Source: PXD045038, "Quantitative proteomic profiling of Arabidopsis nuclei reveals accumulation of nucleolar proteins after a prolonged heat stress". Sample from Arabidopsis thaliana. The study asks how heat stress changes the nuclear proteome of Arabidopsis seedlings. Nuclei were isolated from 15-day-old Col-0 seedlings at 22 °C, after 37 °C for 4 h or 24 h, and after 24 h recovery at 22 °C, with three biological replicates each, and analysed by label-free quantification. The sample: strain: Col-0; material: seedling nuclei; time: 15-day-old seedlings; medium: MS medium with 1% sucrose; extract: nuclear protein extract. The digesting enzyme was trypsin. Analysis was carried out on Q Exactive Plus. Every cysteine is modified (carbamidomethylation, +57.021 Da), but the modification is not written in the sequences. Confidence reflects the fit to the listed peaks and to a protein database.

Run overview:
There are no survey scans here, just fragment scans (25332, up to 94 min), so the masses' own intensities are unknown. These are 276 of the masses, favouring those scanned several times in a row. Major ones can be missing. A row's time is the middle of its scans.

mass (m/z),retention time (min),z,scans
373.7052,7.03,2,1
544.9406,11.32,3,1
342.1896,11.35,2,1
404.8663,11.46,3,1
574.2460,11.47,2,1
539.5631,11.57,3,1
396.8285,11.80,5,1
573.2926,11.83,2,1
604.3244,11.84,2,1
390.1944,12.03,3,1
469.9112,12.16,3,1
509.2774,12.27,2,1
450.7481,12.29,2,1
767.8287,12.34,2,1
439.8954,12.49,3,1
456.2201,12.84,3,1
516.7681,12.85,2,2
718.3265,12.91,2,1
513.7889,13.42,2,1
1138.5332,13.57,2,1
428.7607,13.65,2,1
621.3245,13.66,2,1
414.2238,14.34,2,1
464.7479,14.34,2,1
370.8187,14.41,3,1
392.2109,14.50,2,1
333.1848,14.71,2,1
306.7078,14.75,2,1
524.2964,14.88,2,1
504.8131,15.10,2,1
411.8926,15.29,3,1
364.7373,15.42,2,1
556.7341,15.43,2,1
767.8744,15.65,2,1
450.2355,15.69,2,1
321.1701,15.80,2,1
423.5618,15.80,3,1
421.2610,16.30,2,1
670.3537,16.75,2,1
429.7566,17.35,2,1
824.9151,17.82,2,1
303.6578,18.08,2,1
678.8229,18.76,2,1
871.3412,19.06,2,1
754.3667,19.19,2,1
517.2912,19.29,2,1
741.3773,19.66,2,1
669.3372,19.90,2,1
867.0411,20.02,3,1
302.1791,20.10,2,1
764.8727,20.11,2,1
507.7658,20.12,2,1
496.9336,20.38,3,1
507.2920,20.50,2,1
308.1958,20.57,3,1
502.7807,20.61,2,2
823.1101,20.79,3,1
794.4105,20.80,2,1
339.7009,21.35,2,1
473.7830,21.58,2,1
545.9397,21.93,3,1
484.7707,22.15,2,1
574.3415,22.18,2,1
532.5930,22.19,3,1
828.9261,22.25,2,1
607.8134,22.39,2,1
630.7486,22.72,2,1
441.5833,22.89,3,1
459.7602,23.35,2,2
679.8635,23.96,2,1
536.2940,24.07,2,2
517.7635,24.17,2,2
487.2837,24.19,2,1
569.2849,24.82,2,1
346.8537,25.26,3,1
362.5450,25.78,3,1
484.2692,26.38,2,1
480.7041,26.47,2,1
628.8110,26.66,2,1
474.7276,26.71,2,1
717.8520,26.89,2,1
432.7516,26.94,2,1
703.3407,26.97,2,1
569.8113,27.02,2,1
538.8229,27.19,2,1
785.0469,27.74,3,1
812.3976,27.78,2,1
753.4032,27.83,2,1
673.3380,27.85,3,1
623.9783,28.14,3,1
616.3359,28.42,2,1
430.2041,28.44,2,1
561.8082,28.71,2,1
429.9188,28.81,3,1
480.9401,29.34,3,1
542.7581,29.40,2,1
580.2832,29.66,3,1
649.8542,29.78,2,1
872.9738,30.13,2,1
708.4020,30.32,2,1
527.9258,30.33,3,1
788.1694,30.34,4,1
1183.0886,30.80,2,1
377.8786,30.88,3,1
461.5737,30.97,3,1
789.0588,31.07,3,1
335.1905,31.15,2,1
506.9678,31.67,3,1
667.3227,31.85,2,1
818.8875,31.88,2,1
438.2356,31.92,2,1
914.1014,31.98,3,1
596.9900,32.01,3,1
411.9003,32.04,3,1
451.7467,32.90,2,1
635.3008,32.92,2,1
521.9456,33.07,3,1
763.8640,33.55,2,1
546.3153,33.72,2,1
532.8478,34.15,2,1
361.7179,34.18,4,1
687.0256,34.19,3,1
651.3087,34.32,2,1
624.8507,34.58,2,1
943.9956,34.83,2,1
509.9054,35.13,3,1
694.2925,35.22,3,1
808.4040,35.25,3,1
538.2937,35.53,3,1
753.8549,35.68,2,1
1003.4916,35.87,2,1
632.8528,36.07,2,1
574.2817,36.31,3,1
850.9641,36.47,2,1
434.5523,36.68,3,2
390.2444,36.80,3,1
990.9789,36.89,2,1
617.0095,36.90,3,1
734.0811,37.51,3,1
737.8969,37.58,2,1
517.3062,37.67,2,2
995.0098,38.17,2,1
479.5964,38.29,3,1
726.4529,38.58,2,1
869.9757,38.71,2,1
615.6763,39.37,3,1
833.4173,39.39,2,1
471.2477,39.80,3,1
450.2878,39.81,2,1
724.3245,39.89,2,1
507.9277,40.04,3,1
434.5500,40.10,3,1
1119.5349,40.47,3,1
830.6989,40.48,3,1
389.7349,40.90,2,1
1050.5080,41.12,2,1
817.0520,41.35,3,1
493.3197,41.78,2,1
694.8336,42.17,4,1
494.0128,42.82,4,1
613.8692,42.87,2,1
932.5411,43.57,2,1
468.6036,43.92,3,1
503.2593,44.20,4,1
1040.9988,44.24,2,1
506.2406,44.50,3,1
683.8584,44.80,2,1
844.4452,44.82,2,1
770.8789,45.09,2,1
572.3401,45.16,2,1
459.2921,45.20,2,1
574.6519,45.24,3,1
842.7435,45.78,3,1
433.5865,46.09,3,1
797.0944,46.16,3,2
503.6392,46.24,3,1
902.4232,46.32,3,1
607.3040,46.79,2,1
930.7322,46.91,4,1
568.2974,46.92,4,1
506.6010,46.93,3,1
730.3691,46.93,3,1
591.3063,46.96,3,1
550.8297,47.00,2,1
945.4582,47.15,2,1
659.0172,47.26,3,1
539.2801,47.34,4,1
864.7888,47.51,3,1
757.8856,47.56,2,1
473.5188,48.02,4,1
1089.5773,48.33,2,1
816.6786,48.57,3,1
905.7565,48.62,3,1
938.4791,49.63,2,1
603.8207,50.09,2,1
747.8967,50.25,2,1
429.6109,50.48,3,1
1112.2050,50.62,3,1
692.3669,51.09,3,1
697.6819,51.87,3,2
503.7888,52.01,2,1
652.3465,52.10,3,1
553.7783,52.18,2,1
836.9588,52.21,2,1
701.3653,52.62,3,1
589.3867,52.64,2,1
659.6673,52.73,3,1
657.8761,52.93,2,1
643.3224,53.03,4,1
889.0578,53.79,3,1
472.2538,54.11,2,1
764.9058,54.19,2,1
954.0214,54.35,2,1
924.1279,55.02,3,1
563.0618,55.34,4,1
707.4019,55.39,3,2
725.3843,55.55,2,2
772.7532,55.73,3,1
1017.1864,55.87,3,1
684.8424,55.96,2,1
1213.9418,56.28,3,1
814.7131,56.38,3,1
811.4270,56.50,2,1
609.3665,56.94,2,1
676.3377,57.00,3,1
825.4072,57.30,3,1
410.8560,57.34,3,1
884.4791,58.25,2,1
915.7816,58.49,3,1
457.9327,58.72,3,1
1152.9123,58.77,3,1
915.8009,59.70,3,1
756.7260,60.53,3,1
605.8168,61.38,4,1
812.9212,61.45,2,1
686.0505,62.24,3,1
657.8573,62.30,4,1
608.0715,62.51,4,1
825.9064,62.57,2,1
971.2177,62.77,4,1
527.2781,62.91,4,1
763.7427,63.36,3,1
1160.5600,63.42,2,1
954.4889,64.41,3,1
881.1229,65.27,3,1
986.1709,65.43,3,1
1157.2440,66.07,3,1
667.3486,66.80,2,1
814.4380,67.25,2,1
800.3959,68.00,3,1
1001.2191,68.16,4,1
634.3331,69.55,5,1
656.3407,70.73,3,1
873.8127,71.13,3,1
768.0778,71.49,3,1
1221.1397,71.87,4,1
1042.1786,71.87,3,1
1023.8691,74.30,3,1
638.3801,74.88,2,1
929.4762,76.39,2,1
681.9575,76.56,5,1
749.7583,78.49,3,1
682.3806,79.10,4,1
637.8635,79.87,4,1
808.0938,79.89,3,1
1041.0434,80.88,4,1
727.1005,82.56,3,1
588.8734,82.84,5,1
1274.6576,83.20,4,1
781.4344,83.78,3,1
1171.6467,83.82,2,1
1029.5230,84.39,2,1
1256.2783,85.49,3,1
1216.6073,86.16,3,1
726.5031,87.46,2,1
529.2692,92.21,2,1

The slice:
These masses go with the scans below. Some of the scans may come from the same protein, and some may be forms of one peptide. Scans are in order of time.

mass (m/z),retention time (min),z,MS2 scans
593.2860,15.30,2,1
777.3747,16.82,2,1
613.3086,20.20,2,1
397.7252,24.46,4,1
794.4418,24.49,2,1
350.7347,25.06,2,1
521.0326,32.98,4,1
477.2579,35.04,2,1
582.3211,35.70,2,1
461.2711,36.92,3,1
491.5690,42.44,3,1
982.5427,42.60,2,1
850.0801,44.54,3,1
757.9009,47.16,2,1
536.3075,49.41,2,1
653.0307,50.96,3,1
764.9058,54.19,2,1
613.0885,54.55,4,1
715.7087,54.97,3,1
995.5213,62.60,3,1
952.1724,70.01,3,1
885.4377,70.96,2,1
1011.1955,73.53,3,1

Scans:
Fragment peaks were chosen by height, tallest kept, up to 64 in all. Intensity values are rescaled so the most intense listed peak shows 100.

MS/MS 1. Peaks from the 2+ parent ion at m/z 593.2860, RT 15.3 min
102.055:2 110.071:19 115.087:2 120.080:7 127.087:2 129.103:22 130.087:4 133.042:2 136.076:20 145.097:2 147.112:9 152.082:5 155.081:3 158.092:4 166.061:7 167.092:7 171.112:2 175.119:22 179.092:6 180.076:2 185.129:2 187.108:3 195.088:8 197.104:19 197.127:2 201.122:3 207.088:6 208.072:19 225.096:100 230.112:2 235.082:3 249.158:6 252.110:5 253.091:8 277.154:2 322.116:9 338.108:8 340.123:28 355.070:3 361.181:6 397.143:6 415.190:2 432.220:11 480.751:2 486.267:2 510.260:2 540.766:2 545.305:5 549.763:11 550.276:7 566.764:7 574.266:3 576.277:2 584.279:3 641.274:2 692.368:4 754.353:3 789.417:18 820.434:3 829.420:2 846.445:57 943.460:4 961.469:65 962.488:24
Fragment ions: b2 = 225.096, y9 = 961.469, y8 = 846.445, b3 = 340.123, y1 = 175.119, imm H = 110.071, a2 = 197.104, y7 = 789.417, y4 = 432.220, y10²⁺ = 549.763, b3-H2O = 322.116, internal-HD = 253.091, imm F = 120.080, b2-H2O = 207.088, b4 = 397.143, y3 = 361.181, y5 = 545.305, y1-NH3 = 158.092, y6 = 692.368, y9-H2O = 943.460, parent-H2O²⁺ = 584.279, internal-GP = 155.081, b7 = 754.353, y8-NH3 = 829.420, y10-H2O²⁺ = 540.766, imm E = 102.055, internal-GP-CO = 127.087, y4-NH3 = 415.190, b6 = 641.274, internal-IA = 185.129, internal-PFIAG = 486.267
Candidate peptides:
1) SHDGPFIAGER - almost certain

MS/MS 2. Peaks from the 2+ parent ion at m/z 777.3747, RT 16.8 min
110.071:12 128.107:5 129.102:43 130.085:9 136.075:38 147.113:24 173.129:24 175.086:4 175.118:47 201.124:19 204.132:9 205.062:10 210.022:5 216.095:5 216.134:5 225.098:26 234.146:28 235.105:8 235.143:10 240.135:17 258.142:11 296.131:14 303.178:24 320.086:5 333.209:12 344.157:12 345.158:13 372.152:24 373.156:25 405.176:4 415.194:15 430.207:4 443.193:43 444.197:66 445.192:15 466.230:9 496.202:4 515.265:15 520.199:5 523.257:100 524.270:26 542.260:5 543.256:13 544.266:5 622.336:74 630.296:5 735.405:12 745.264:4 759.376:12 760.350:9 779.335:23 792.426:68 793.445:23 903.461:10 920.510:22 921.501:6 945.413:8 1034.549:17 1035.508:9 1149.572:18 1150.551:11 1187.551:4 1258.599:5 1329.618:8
Fragment ions: y4 = 523.257, y5 = 622.336, y7 = 792.426, y1 = 175.118, imm Y = 136.075, a2 = 173.129, y2 = 303.178, y8 = 920.510, b2 = 201.124, y10 = 1149.572, y9 = 1034.549, b3-H2O = 240.135, y6 = 735.405, b3 = 258.142, y8-NH3 = 903.461, internal-GM[Oxidation] = 205.062, b5 = 520.199, b4 = 405.176
Candidate peptides:
1) VTGM[Oxidation]DNQGIVGYQR - almost certain

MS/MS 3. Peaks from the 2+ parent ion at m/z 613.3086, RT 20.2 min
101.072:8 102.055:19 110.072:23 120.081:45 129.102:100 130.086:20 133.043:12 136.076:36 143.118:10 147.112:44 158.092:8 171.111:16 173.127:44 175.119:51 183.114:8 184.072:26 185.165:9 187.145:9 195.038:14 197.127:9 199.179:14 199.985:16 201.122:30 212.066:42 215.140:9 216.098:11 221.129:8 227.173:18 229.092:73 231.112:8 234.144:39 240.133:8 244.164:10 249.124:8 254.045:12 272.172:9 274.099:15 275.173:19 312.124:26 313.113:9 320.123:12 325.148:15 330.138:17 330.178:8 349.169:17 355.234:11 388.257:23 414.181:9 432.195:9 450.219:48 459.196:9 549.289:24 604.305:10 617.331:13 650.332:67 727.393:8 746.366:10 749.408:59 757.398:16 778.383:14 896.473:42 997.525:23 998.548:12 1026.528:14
Fragment ions: y1-H2O = 129.102, b2 = 229.092, y6 = 650.332, y7 = 749.408, y4 = 450.219, imm F = 120.081, y1 = 147.112, internal-VT-CO = 173.127, y8 = 896.473, b2-NH3 = 212.066, y2 = 234.144, internal-VT = 201.122, b3-H2O = 312.124, y5 = 549.289, y9 = 997.525, y1-NH3 = 130.086, y3 = 349.169, b3 = 330.138, internal-NT = 216.098, parent-H2O²⁺ = 604.305, b3-NH3 = 313.113, b4-H2O = 459.196, internal-TF-CO = 221.129, internal-TF = 249.124, internal-TF-H2O = 231.112
Candidate peptides:
1) NNTFVTVTDSK - almost certain

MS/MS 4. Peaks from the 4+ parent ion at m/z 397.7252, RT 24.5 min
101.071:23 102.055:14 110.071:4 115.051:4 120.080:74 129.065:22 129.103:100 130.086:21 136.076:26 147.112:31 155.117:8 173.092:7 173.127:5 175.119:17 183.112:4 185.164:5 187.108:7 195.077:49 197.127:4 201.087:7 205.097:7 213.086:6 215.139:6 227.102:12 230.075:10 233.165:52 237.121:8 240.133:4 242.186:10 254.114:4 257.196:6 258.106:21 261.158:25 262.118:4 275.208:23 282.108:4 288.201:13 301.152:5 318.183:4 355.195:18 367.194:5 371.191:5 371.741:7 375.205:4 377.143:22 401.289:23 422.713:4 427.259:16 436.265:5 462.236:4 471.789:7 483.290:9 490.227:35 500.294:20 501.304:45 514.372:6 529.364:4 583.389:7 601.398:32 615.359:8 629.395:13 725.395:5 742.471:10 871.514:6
Fragment ions: y1-H2O = 129.103, imm F = 120.080, a2 = 233.165, y4 = 501.304, b5 = 490.227, y1 = 147.112, b2 = 261.158, internal-GA-CO = 101.071, y2 = 275.208, internal-FGGD = 377.143, internal-GA = 129.065, internal-GAE = 258.106, y1-NH3 = 130.086, y9²⁺ = 500.294, internal-KPE = 355.195, y7-H2O²⁺ = 427.259, imm E = 102.055, y5 = 629.395, internal-PE = 227.102, internal-LK = 242.186, y6 = 742.471, internal-GGD = 230.075, y4-H2O = 483.290, internal-AE = 201.087, internal-AE-CO = 173.092, internal-FG = 205.097, y6²⁺ = 371.741, y8²⁺ = 471.789, y2-H2O = 257.196, y7 = 871.514, internal-GAEL = 371.191, y7²⁺ = 436.265, a5 = 462.236, internal-FGG = 262.118, b3 = 318.183, internal-GG = 115.051, b4 = 375.205
Candidate peptides:
1) LFGGDVGAELKPEKK - almost certain

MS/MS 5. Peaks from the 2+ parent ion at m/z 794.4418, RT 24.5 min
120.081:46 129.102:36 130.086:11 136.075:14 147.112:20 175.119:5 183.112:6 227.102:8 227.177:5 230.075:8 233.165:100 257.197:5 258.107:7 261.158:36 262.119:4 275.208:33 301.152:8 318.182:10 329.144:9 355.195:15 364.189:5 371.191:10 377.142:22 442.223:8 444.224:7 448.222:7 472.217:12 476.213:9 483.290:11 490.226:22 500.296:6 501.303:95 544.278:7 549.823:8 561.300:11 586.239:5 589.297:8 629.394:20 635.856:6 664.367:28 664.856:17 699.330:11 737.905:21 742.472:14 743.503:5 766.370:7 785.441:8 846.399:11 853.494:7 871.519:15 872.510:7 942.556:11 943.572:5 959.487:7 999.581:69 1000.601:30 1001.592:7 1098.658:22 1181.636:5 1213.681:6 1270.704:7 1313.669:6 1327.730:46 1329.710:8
The same neutral mass as scan 4, at another charge and at about the same time. Recurring here: scan 4's b5, y1, y2, y4, y5, y6, y7 and y9²⁺.
Fragment ions: a2 = 233.165, y4 = 501.303, y9 = 999.581, imm F = 120.081, y13 = 1327.730, b2 = 261.158, y1-H2O = 129.102, y2 = 275.208, y13²⁺ = 664.367, b5 = 490.226, y10 = 1098.658, internal-FGGD = 377.142, y14²⁺ = 737.905, y1 = 147.112, y5 = 629.394, internal-KPE = 355.195, y7 = 871.519, y6 = 742.472, b5-H2O = 472.217, y8 = 942.556, y1-NH3 = 130.086, a6 = 561.300, y4-H2O = 483.290, b9 = 846.399, b3 = 318.182, internal-GAEL = 371.191, internal-GGDV = 329.144, b6 = 589.297, internal-GGD = 230.075, internal-PE = 227.102, parent-H2O²⁺ = 785.441, y10²⁺ = 549.823, internal-GAE = 258.107, y12 = 1270.704, b10 = 959.487, y11 = 1213.681, b13 = 1313.669, y12²⁺ = 635.856, y9²⁺ = 500.296, y2-H2O = 257.197, internal-FGG = 262.119
Candidate peptides:
1) LFGGDVGAELKPEKK - almost certain

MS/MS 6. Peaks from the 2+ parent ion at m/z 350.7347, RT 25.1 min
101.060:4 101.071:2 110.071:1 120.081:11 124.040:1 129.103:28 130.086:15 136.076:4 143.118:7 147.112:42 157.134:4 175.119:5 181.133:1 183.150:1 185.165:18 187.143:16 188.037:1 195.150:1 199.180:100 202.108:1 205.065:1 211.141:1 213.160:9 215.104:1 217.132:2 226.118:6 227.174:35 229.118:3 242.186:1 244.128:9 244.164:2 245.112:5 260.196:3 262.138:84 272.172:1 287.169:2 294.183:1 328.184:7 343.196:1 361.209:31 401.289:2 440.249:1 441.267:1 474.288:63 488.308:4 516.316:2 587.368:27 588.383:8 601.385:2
Fragment ions: no ion series assigned
Candidate peptides: no reliable match

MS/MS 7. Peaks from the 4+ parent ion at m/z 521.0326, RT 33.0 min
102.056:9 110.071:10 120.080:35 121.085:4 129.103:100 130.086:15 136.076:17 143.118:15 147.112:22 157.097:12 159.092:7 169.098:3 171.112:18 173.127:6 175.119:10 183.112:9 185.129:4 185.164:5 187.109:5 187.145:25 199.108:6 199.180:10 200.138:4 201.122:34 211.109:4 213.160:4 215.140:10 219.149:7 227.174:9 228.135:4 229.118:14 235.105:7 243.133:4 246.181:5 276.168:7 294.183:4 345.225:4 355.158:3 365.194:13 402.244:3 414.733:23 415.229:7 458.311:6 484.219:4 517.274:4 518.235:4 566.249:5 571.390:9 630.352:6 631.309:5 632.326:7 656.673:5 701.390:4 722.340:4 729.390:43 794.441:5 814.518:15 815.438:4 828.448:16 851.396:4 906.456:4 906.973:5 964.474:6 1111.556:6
Fragment ions: y1-H2O = 129.103, y8 = 729.390, imm F = 120.080, y1 = 147.112, b2 = 171.112, y1-NH3 = 130.086, a2 = 143.118, y8²⁺ = 365.194, imm H = 110.071, imm E = 102.056, y7 = 632.326, b9 = 964.474, y2 = 246.181, y19³⁺ = 656.673, b7 = 722.340, y17²⁺ = 906.456, internal-GAV = 228.135, imm F 13C = 121.085
Candidate peptides:
1) LGVEGEHLELFKPGNSGAVK - highly likely

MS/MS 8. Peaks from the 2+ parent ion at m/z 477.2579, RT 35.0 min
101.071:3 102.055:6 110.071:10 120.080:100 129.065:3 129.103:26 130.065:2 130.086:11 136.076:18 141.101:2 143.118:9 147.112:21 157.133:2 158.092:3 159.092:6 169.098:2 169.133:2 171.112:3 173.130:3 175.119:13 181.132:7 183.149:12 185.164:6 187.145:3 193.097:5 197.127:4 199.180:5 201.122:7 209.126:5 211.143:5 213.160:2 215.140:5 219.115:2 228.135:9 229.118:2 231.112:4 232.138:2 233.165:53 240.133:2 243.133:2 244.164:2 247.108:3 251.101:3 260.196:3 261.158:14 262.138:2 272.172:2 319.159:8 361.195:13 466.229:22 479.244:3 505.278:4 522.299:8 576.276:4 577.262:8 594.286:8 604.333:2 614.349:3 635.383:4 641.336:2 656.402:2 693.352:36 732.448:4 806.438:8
Fragment ions: imm F = 120.080, a2 = 233.165, y6 = 693.352, y1-H2O = 129.103, y4 = 466.229, y1 = 147.112, b2 = 261.158, y1-NH3 = 130.086, internal-VQ = 228.135, y7 = 806.438, y5-NH3 = 577.262, y3 = 319.159, y5 = 594.286, internal-LV-CO = 185.164, y5-H2O = 576.276, imm Q = 101.071, internal-LV = 213.160, y2 = 262.138
Candidate peptides:
1) FLVQFGDK - almost certain

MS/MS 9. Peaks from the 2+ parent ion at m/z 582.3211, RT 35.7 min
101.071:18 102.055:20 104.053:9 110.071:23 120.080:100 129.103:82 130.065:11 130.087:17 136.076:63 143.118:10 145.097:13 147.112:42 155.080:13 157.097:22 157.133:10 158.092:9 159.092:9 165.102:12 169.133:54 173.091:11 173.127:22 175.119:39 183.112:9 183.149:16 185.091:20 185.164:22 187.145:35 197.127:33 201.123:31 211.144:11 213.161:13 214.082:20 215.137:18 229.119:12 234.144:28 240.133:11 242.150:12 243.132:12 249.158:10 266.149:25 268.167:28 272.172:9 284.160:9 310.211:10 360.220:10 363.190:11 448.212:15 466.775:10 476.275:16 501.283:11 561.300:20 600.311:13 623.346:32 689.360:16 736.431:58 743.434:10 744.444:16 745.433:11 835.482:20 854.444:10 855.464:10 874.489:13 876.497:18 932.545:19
Fragment ions: imm F = 120.080, y1-H2O = 129.103, y6 = 736.431, y1 = 147.112, y5 = 623.346, y2 = 234.144, internal-SPV-H2O = 266.149, b3-H2O = 214.082, imm E = 102.055, y7 = 835.482, y8 = 932.545, y1-NH3 = 130.087, y4 = 476.275, y3 = 363.190, y9-H2O²⁺ = 501.283, y8²⁺ = 466.775, internal-PVL = 310.211, internal-SPV = 284.160
Candidate peptides:
1) GSSPVLFIESK - almost certain

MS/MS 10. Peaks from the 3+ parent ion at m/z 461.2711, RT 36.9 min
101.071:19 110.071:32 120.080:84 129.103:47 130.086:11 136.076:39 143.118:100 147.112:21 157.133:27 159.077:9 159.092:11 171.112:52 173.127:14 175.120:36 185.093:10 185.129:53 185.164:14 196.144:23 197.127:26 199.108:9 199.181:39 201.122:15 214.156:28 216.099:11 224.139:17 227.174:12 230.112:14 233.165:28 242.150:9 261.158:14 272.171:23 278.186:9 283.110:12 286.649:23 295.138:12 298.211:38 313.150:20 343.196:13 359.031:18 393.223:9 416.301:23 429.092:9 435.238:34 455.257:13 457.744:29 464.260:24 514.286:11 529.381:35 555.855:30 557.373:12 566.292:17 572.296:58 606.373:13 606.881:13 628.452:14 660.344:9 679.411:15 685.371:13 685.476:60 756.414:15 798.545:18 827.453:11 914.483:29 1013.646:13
Fragment ions: y4 = 572.296, imm Y = 136.076, y1 = 175.120, y3 = 435.238, imm H = 110.071, y8²⁺ = 457.744, y8 = 914.483, a2 = 214.156, y4²⁺ = 286.649, y2 = 272.171, a1 = 101.071, b2-H2O = 224.139, b7-H2O = 679.411, y6 = 756.414, internal-SAA = 230.112, y5 = 685.371, y5²⁺ = 343.196, y7 = 827.453, y9²⁺ = 514.286, b2 = 242.150, internal-AAIH = 393.223
Candidate peptides:
1) QLIISAAIHYPR - almost certain

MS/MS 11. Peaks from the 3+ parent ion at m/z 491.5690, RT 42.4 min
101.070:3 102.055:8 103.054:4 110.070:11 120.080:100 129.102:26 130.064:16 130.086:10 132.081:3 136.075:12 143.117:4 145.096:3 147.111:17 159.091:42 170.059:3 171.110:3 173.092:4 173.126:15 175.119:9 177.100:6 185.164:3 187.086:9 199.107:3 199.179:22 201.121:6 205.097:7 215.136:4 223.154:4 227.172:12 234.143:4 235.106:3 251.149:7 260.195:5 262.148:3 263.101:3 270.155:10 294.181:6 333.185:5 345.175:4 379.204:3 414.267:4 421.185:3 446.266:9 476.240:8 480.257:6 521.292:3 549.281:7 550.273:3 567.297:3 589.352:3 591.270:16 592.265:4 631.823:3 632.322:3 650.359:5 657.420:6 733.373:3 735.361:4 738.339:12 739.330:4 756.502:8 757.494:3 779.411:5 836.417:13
Fragment ions: imm F = 120.080, imm W = 159.091, y1-H2O = 129.102, y1 = 147.111, y5 = 591.270, y6 = 738.339, y1-NH3 = 130.086, y4 = 476.240, b4 = 549.281, b5 = 735.361, y3-NH3 = 345.175, y2 = 234.143, y3-NH3²⁺ = 173.092, imm Q = 101.070, internal-WSF = 421.185, internal-SF = 235.106, internal-FD = 263.101
Candidate peptides:
1) KWSFWFDNQSK - almost certain

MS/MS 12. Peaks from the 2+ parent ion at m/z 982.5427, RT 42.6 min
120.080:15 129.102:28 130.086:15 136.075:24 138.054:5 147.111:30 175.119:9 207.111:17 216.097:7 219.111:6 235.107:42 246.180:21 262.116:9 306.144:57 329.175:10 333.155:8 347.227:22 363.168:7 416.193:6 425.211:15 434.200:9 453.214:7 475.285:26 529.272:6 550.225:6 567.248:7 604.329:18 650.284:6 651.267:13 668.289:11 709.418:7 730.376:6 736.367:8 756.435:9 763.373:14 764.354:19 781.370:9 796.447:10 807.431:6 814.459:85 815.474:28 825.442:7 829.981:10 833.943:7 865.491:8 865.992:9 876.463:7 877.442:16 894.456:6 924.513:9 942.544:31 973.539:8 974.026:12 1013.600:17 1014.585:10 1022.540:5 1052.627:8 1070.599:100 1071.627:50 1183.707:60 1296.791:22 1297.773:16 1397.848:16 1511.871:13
Fragment ions: y8 = 814.459, y12 = 1183.707, b3 = 306.144, b2 = 235.107, y9 = 942.544, y1 = 147.111, y1-H2O = 129.102, y5 = 475.285, imm Y = 136.075, y3 = 347.227, y13 = 1296.791, y2 = 246.180, b7-NH3 = 764.354, y6 = 604.329, y10 = 1013.600, a2 = 207.111, y14 = 1397.848, b8-NH3 = 877.442, imm F = 120.080, y1-NH3 = 130.086, b7-H2O = 763.373, b6-NH3 = 651.267, y15 = 1511.871, parent-NH3²⁺ = 974.026, y8-H2O = 796.447, y16²⁺ = 829.981, y17²⁺ 13C = 865.992, y15²⁺ = 756.435, internal-AFNT = 434.200, internal-FN = 262.116, y11-H2O = 1052.627, internal-AFN = 333.155, parent-H2O²⁺ = 973.539, y17²⁺ = 865.491, b5 = 567.248, b4 = 453.214, internal-FNT = 363.168, internal-NT = 216.097, b8-H2O = 876.463, b6-H2O = 650.284, b5-NH3 = 550.225, internal-AF = 219.111, b8 = 894.456, b10 = 1022.540
Candidate peptides:
1) YAAFNTLLGAKPIEGATVK - almost certain

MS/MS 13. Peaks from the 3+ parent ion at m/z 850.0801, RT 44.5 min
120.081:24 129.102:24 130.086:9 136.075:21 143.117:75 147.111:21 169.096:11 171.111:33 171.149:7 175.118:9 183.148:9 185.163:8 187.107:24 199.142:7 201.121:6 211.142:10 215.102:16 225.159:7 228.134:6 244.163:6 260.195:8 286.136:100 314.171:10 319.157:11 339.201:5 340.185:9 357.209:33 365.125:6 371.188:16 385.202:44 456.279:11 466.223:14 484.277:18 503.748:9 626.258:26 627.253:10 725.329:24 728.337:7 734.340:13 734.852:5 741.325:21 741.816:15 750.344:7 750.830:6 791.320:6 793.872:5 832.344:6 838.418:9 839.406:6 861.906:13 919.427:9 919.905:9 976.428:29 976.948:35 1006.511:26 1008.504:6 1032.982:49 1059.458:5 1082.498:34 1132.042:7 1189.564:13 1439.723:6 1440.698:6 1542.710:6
Fragment ions: b3 = 286.136, a2 = 143.117, y18²⁺ = 1032.982, b4 = 385.202, y19²⁺ = 1082.498, a4 = 357.209, b2 = 171.111, y17²⁺ = 976.428, y9 = 1006.511, y5 = 626.258, y6 = 725.329, imm F = 120.081, internal-DV-CO = 187.107, y1-H2O = 129.102, y1 = 147.111, b5 = 484.277, internal-DV = 215.102, y4 = 466.223, y15²⁺ = 861.906, y21²⁺ = 1189.564, a5 = 456.279, internal-PA = 169.096, y3 = 319.157, y1-NH3 = 130.086, y16²⁺ = 919.427, y7 = 838.418, y9²⁺ = 503.748, internal-VV = 199.142, y20²⁺ = 1132.042, internal-VV-CO = 171.149, internal-LN = 228.134, internal-CFG = 365.125, b14 = 1542.710
Candidate peptides:
1) GIDVVLNDESNRETPAIVCFGDK - almost certain

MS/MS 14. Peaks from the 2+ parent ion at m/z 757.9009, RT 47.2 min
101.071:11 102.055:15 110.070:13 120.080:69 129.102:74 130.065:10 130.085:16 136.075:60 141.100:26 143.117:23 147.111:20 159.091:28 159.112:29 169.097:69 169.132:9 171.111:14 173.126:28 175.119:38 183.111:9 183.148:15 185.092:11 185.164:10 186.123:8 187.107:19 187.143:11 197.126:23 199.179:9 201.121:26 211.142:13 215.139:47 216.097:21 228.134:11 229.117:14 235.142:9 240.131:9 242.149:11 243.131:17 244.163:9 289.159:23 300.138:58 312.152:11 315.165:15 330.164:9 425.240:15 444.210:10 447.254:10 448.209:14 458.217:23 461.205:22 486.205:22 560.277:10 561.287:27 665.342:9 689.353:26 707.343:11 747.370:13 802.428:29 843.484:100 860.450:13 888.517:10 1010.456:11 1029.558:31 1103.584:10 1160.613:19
Fragment ions: y8 = 843.484, y1-H2O = 129.102, b2-H2O = 169.097, internal-PAM = 300.138, y9 = 1029.558, a2 = 159.112, imm W = 159.091, y2-NH3 = 201.121, y1 = 147.111, y10 = 1160.613, b2 = 187.107, y1-NH3 = 130.085, imm Q = 101.071, y4 = 447.254
Candidate peptides:
1) SVPAMWPSLVQTAK - highly likely

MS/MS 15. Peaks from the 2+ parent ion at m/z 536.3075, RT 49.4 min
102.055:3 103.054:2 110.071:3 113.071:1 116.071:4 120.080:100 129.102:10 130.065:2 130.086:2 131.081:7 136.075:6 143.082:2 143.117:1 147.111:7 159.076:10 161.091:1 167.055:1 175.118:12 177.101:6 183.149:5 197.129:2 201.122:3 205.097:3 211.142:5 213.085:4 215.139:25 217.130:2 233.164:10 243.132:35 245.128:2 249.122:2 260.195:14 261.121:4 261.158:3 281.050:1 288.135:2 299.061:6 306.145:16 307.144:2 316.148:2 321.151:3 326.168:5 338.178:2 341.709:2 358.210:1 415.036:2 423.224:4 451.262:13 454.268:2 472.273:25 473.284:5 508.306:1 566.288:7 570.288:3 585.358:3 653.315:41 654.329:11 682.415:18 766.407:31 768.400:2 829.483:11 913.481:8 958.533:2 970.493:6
Fragment ions: imm F = 120.080, b2 = 243.132, y4 = 472.273, a2 = 215.139, y6 = 682.415, y2 = 260.195, y7 = 829.483, y1-H2O = 129.102, y1 = 147.111, internal-PL = 211.142, internal-LPD = 326.168, internal-PL-CO = 183.149, internal-PD = 213.085, internal-PLPD = 423.224, y5 = 585.358, imm E = 102.055, y6²⁺ = 341.709, internal-FP = 245.128, y1-NH3 = 130.086, y8 = 958.533, y4-H2O = 454.268, internal-FPL = 358.210
Candidate peptides:
1) IEFPLPDIK - almost certain

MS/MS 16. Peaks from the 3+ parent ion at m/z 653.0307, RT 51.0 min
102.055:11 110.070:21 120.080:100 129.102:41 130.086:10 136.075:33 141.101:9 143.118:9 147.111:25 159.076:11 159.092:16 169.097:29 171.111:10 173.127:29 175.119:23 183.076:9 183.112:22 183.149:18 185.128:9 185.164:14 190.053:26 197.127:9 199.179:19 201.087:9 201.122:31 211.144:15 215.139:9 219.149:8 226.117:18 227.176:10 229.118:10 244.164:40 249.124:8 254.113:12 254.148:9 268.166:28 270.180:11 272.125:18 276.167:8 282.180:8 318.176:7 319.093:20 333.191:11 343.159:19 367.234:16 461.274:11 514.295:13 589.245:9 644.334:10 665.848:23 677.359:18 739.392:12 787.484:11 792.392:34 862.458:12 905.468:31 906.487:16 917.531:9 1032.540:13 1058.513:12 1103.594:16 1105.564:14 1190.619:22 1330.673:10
Fragment ions: imm F = 120.080, y7 = 792.392, y8 = 905.468, internal-PAV = 268.166, y12²⁺ = 665.848, y1 = 175.119, y6 = 677.359, a2 = 183.149, internal-PAVV = 367.234, b2 = 211.144, y10 = 1105.564, y13²⁺ = 739.392, internal-AVV = 270.180, y4 = 461.274, y12 = 1330.673, b3 = 282.180
Candidate peptides:
1) IPAVVFPQSLLDTDASKR - almost certain

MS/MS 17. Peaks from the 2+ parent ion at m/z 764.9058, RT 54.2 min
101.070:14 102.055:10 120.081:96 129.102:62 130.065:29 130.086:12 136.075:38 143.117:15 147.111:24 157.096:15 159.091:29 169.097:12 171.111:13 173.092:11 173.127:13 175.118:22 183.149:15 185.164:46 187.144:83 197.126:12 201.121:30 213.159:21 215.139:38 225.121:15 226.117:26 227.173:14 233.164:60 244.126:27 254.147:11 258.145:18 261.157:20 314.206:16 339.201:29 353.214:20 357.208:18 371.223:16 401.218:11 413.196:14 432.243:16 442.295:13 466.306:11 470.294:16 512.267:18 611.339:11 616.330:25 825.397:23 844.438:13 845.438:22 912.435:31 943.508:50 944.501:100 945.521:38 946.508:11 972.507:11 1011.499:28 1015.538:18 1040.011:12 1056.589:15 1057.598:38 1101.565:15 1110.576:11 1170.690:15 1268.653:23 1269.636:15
Fragment ions: imm F = 120.081, y1-H2O = 129.102, a2 = 233.164, y8 = 912.435, y9 = 1011.499, y1 = 147.111, y12 = 1268.653, y7 = 825.397, b2 = 261.157, y2-H2O = 258.145, internal-ISAV = 371.223, y1-NH3 = 130.086, y10 = 1110.576, b4-H2O = 401.218, imm E = 102.055
Candidate peptides:
1) FISAVVSPFASFEK - highly likely
Probable co-eluting peptide: GVSLLLPTDVVVADK, charge 2, m/z 763.44; its peaks: b2 = 157.096, b3 = 244.126, b4 = 357.208, y4 = 432.243, b5 = 470.294, y10 = 1056.589

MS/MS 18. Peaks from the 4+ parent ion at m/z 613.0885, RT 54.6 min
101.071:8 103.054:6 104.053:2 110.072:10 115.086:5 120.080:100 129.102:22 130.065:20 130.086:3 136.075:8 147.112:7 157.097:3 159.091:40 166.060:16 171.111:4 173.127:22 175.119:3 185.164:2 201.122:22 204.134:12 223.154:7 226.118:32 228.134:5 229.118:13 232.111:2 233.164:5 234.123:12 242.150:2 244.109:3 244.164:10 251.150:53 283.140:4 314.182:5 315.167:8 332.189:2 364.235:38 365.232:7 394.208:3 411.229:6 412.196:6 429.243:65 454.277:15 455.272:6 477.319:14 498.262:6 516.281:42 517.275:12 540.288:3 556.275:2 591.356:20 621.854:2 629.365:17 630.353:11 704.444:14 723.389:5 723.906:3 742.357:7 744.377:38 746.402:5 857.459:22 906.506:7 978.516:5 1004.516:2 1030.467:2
Fragment ions: imm F = 120.080, y4 = 429.243, b2 = 251.150, y5 = 516.281, imm W = 159.091, b3 = 364.235, y7 = 744.377, internal-PQ = 226.118, internal-LS-CO = 173.127, internal-LS = 201.122, y1-H2O = 129.102, y8 = 857.459, b5 = 591.356, y6 = 629.365, b4 = 477.319, b6 = 704.444, internal-LD = 229.118, y2 = 204.134, b11²⁺ = 630.353, imm H = 110.072, imm Q = 101.071, y3-NH3 = 315.167, a2 = 223.154, b8 = 906.506, y1 = 147.112, internal-PQW = 412.196, y5-H2O = 498.262, internal-IN = 228.134, b12²⁺ = 723.389, y3-H2O = 314.182, internal-PQG = 283.140, internal-KPQW = 540.288, y1-NH3 = 130.086, y3 = 332.189, b11-NH3²⁺ = 621.854
Candidate peptides:
1) IHLINLSDKPQWFLDISPQGK - almost certain

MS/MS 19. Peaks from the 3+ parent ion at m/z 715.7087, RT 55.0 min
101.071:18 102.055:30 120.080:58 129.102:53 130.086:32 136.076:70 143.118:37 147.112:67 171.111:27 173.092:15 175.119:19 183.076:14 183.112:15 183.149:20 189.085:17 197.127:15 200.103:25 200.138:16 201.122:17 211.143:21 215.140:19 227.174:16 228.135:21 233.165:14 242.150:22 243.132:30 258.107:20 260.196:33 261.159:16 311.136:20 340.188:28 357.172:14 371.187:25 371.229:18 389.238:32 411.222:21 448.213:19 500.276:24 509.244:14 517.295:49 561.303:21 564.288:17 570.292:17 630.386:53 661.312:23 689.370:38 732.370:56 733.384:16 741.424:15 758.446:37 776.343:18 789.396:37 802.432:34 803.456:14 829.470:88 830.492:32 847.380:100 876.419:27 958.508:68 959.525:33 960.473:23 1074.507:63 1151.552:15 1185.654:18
Fragment ions: b8 = 847.380, y7 = 829.470, imm Y = 136.076, y8 = 958.508, y1 = 147.112, b11 = 1074.507, b7 = 732.370, y1-H2O = 129.102, y5 = 630.386, y4 = 517.295, internal-IG-CO = 143.118, y6 = 758.446, y2 = 260.196, y3 = 389.238, y1-NH3 = 130.086, internal-LE = 243.132, imm E = 102.055, internal-PLE = 340.188, internal-IG = 171.111, internal-AQ = 200.103, y4-NH3 = 500.276, b6 = 661.312, b9 = 960.473, internal-QI = 242.150, b4 = 411.222, internal-IGG = 228.135, internal-PL = 211.143, internal-QE = 258.107, internal-PL-CO = 183.149, internal-LE-CO = 215.140, y11 = 1185.654, imm Q = 101.071, y3-H2O = 371.229, y6-NH3 = 741.424
Candidate peptides:
1) APLESYADIGGLEAQIQEIK - almost certain

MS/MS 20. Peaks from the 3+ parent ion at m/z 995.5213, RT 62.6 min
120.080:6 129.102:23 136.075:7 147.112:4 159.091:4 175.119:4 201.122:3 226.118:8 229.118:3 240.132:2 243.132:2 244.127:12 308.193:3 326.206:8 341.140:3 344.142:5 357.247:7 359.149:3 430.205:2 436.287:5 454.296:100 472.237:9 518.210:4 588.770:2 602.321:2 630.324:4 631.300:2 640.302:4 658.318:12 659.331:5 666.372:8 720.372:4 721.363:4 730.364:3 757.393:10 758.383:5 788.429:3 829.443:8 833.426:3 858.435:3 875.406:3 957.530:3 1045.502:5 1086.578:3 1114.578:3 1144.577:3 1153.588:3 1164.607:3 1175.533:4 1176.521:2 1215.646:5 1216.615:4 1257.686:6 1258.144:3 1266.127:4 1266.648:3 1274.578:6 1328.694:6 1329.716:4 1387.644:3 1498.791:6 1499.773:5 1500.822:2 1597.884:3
Fragment ions: y4 = 454.296, y1-H2O = 129.102, internal-DK = 244.127, b5 = 658.318, b6 = 757.393, b4 = 472.237, y6 = 666.372, y7 = 829.443, y3 = 357.247, imm Y = 136.075, y13 = 1498.791, y11 = 1328.694, b11 = 1274.578, b3 = 344.142, y10 = 1215.646, y4-H2O = 436.287, b10 = 1175.533, y1 = 147.112, imm W = 159.091, a5 = 630.324, b5-H2O = 640.302, b22²⁺ = 1266.127, y9 = 1086.578, a2 = 201.122, y14 = 1597.884, y20²⁺ = 1114.578, y8 = 957.530, b12 = 1387.644, b2 = 229.118, internal-PPL = 308.193, b7 = 858.435, internal-DKW = 430.205, internal-LE = 243.132
Candidate peptides:
1) IDDKWVTDSDVIVGILEEKYPDPPLK - almost certain

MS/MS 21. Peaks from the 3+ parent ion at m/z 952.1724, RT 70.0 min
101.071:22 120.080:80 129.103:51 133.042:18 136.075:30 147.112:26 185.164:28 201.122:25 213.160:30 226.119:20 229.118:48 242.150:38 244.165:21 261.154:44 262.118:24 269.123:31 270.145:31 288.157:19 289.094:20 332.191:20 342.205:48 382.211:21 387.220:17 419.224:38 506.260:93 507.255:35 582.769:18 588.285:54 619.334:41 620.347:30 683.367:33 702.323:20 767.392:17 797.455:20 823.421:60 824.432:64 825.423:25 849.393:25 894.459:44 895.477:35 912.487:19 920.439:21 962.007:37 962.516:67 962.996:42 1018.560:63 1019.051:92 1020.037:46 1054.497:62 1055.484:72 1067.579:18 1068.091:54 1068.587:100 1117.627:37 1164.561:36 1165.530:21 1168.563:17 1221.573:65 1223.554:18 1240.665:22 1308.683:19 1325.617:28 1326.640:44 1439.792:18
Fragment ions: b20-NH3²⁺ = 1068.587, imm F = 120.080, y11 = 1221.573, y5 = 588.285, b20-H2O²⁺ = 1068.091, y1-H2O = 129.103, y10 = 1164.561, b3-H2O = 270.145, imm Y = 136.075, y1 = 147.112, y7 = 849.393, y2 = 244.165, y8 = 920.439, y6 = 702.323, b3 = 288.157, imm C(cam) = 133.042, y10²⁺ = 582.769, b4 = 387.220
Candidate peptides:
1) STVVVNKLVYGLFNVGPFAFNPSCPK - highly likely

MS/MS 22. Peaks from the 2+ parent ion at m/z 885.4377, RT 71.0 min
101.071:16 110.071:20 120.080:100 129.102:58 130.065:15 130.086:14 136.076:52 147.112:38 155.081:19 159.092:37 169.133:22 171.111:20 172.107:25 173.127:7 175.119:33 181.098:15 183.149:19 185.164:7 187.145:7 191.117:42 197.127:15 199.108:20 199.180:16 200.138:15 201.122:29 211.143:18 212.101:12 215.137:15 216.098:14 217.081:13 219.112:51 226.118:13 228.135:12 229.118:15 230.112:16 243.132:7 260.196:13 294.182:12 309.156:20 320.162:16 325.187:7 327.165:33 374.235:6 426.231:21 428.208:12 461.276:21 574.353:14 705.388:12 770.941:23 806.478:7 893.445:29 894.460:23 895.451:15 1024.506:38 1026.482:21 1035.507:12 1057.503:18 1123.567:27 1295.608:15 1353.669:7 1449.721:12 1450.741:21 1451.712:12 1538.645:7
Fragment ions: imm F = 120.080, y1-H2O = 129.102, b2 = 219.112, a2 = 191.117, y1 = 147.112, y9 = 1024.506, y8 = 893.445, y10 = 1123.567, y4 = 461.276, b3 = 320.162, y5 = 574.353, y1-NH3 = 130.086, y2 = 260.196, y6 = 705.388, y12 = 1353.669, y3 = 374.235
Candidate peptides:
1) AFTPTQ[Deamidated]VMGMMLSNLK - about even
2) AFTPTQVMGMMLSNLK isolated at M+1 - less likely
The 1 Da shift has two readings: isotope or deamidation.

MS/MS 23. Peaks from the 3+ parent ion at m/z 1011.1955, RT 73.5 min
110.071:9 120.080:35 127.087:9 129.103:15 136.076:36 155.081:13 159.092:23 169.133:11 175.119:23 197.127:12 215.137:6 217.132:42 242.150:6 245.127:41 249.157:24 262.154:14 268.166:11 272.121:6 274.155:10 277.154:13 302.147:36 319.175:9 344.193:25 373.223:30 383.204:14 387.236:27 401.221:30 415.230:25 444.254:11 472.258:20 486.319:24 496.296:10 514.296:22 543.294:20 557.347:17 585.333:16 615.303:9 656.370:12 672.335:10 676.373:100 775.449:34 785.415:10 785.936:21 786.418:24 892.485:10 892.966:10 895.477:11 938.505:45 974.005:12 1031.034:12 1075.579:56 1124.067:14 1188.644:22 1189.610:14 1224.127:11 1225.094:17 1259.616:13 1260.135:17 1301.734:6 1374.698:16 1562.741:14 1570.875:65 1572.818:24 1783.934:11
Fragment ions: y6 = 676.373, y13 = 1570.875, y9 = 1075.579, y8 = 938.505, internal-PF-CO = 217.132, internal-PF = 245.127, internal-GPF = 302.147, imm Y = 136.076, imm F = 120.080, y7 = 775.449, a4 = 387.236, b4 = 415.230, internal-PFV = 344.193, imm W = 159.092, y1 = 175.119, b5 = 514.296, y10 = 1188.644, y13²⁺ = 785.936, b6 = 585.333, y11 = 1374.698, y19²⁺ = 1124.067, internal-PVW = 383.204, internal-GP = 155.081, y22²⁺ = 1259.616, b7 = 656.370, y17²⁺ = 974.005, internal-VP = 197.127, y18²⁺ = 1031.034, b3 = 268.166, y16 = 1783.934, internal-VP-CO = 169.133, y21²⁺ = 1224.127, y16²⁺ = 892.485, b8 = 785.415, b5-H2O = 496.296, internal-GP-CO = 127.087, imm H = 110.071, internal-AAE = 272.121, internal-VAA = 242.150
Candidate peptides:
1) IGPFVAAEWNYGGVPVWLHYVPGTVFR - almost certain

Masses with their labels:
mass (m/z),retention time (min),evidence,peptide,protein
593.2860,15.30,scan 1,SHDGPFIAGER,DHAR1
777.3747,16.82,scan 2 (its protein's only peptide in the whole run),VTGM[Oxidation]DNQGIVGYQR,SYP51 (rests on one peptide)
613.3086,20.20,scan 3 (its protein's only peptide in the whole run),NNTFVTVTDSK,NFD3 (rests on one peptide)
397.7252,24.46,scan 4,LFGGDVGAELKPEKK,AGP31
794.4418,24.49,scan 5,LFGGDVGAELKPEKK,AGP31
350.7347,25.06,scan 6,not assigned,-
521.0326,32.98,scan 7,LGVEGEHLELFKPGNSGAVK,BGAL10
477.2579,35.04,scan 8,FLVQFGDK,TBCC domain-containing protein 1 (A0A178VHF8)
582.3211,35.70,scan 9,GSSPVLFIESK,BGAL10
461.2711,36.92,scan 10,QLIISAAIHYPR,BGAL10
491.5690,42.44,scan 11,KWSFWFDNQSK,EIF(ISO)4E
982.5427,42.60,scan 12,YAAFNTLLGAKPIEGATVK,AGP31
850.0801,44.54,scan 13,GIDVVLNDESNRETPAIVCFGDK,HSP70-15 (or a close relative)
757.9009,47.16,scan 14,SVPAMWPSLVQTAK,BGAL10
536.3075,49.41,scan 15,IEFPLPDIK,RPT2A (or a close relative)
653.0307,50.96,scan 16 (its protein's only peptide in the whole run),IPAVVFPQSLLDTDASKR,MUD21.12 (rests on one peptide)
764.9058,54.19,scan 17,FISAVVSPFASFEK,APM1
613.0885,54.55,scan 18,IHLINLSDKPQWFLDISPQGK,DHAR1
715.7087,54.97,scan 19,APLESYADIGGLEAQIQEIK,RPT2A (or a close relative)
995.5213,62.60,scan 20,IDDKWVTDSDVIVGILEEKYPDPPLK,DHAR1
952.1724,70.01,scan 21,STVVVNKLVYGLFNVGPFAFNPSCPK,AGP31
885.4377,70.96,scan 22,AFTPTQ[Deamidated]VMGMMLSNLK (uncertain),HSP70-15 (or a close relative)
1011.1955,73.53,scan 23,IGPFVAAEWNYGGVPVWLHYVPGTVFR,BGAL10

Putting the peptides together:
- Scans 1, 18 and 20: 3 peptides of Glutathione S-transferase DHAR1, mitochondrial (DHAR1, Q9FWR4). These scans cover residues 39-59, 65-90 and 136-146 of its 213 residues.
- Scans 4, 5, 12 and 21: 3 peptides of Non-classical arabinogalactan protein 31 (AGP31, Q9FZA2). These scans cover residues 243-261, 316-330 and 334-359 of its 359 residues.
- Scans 7, 9, 10, 14 and 23: 5 peptides of Beta-galactosidase 10 (BGAL10, Q9FN08). These scans cover residues 46-71, 120-146, 496-506 and 593-612 of its 741 residues.
- Scans 13 and 22: 2 peptides of Heat shock 70 kDa protein 15 (HSP70-15, F4HQD4). These scans cover residues 22-44 and 111-126 of its 831 residues. Each could also come from a close relative.
- Scans 15 and 19: 2 peptides of 26S proteasome regulatory subunit 4 homolog A (RPT2A, Q9SZD4). These scans cover residues 182-201 and 354-362 of its 443 residues. Each could also come from a close relative.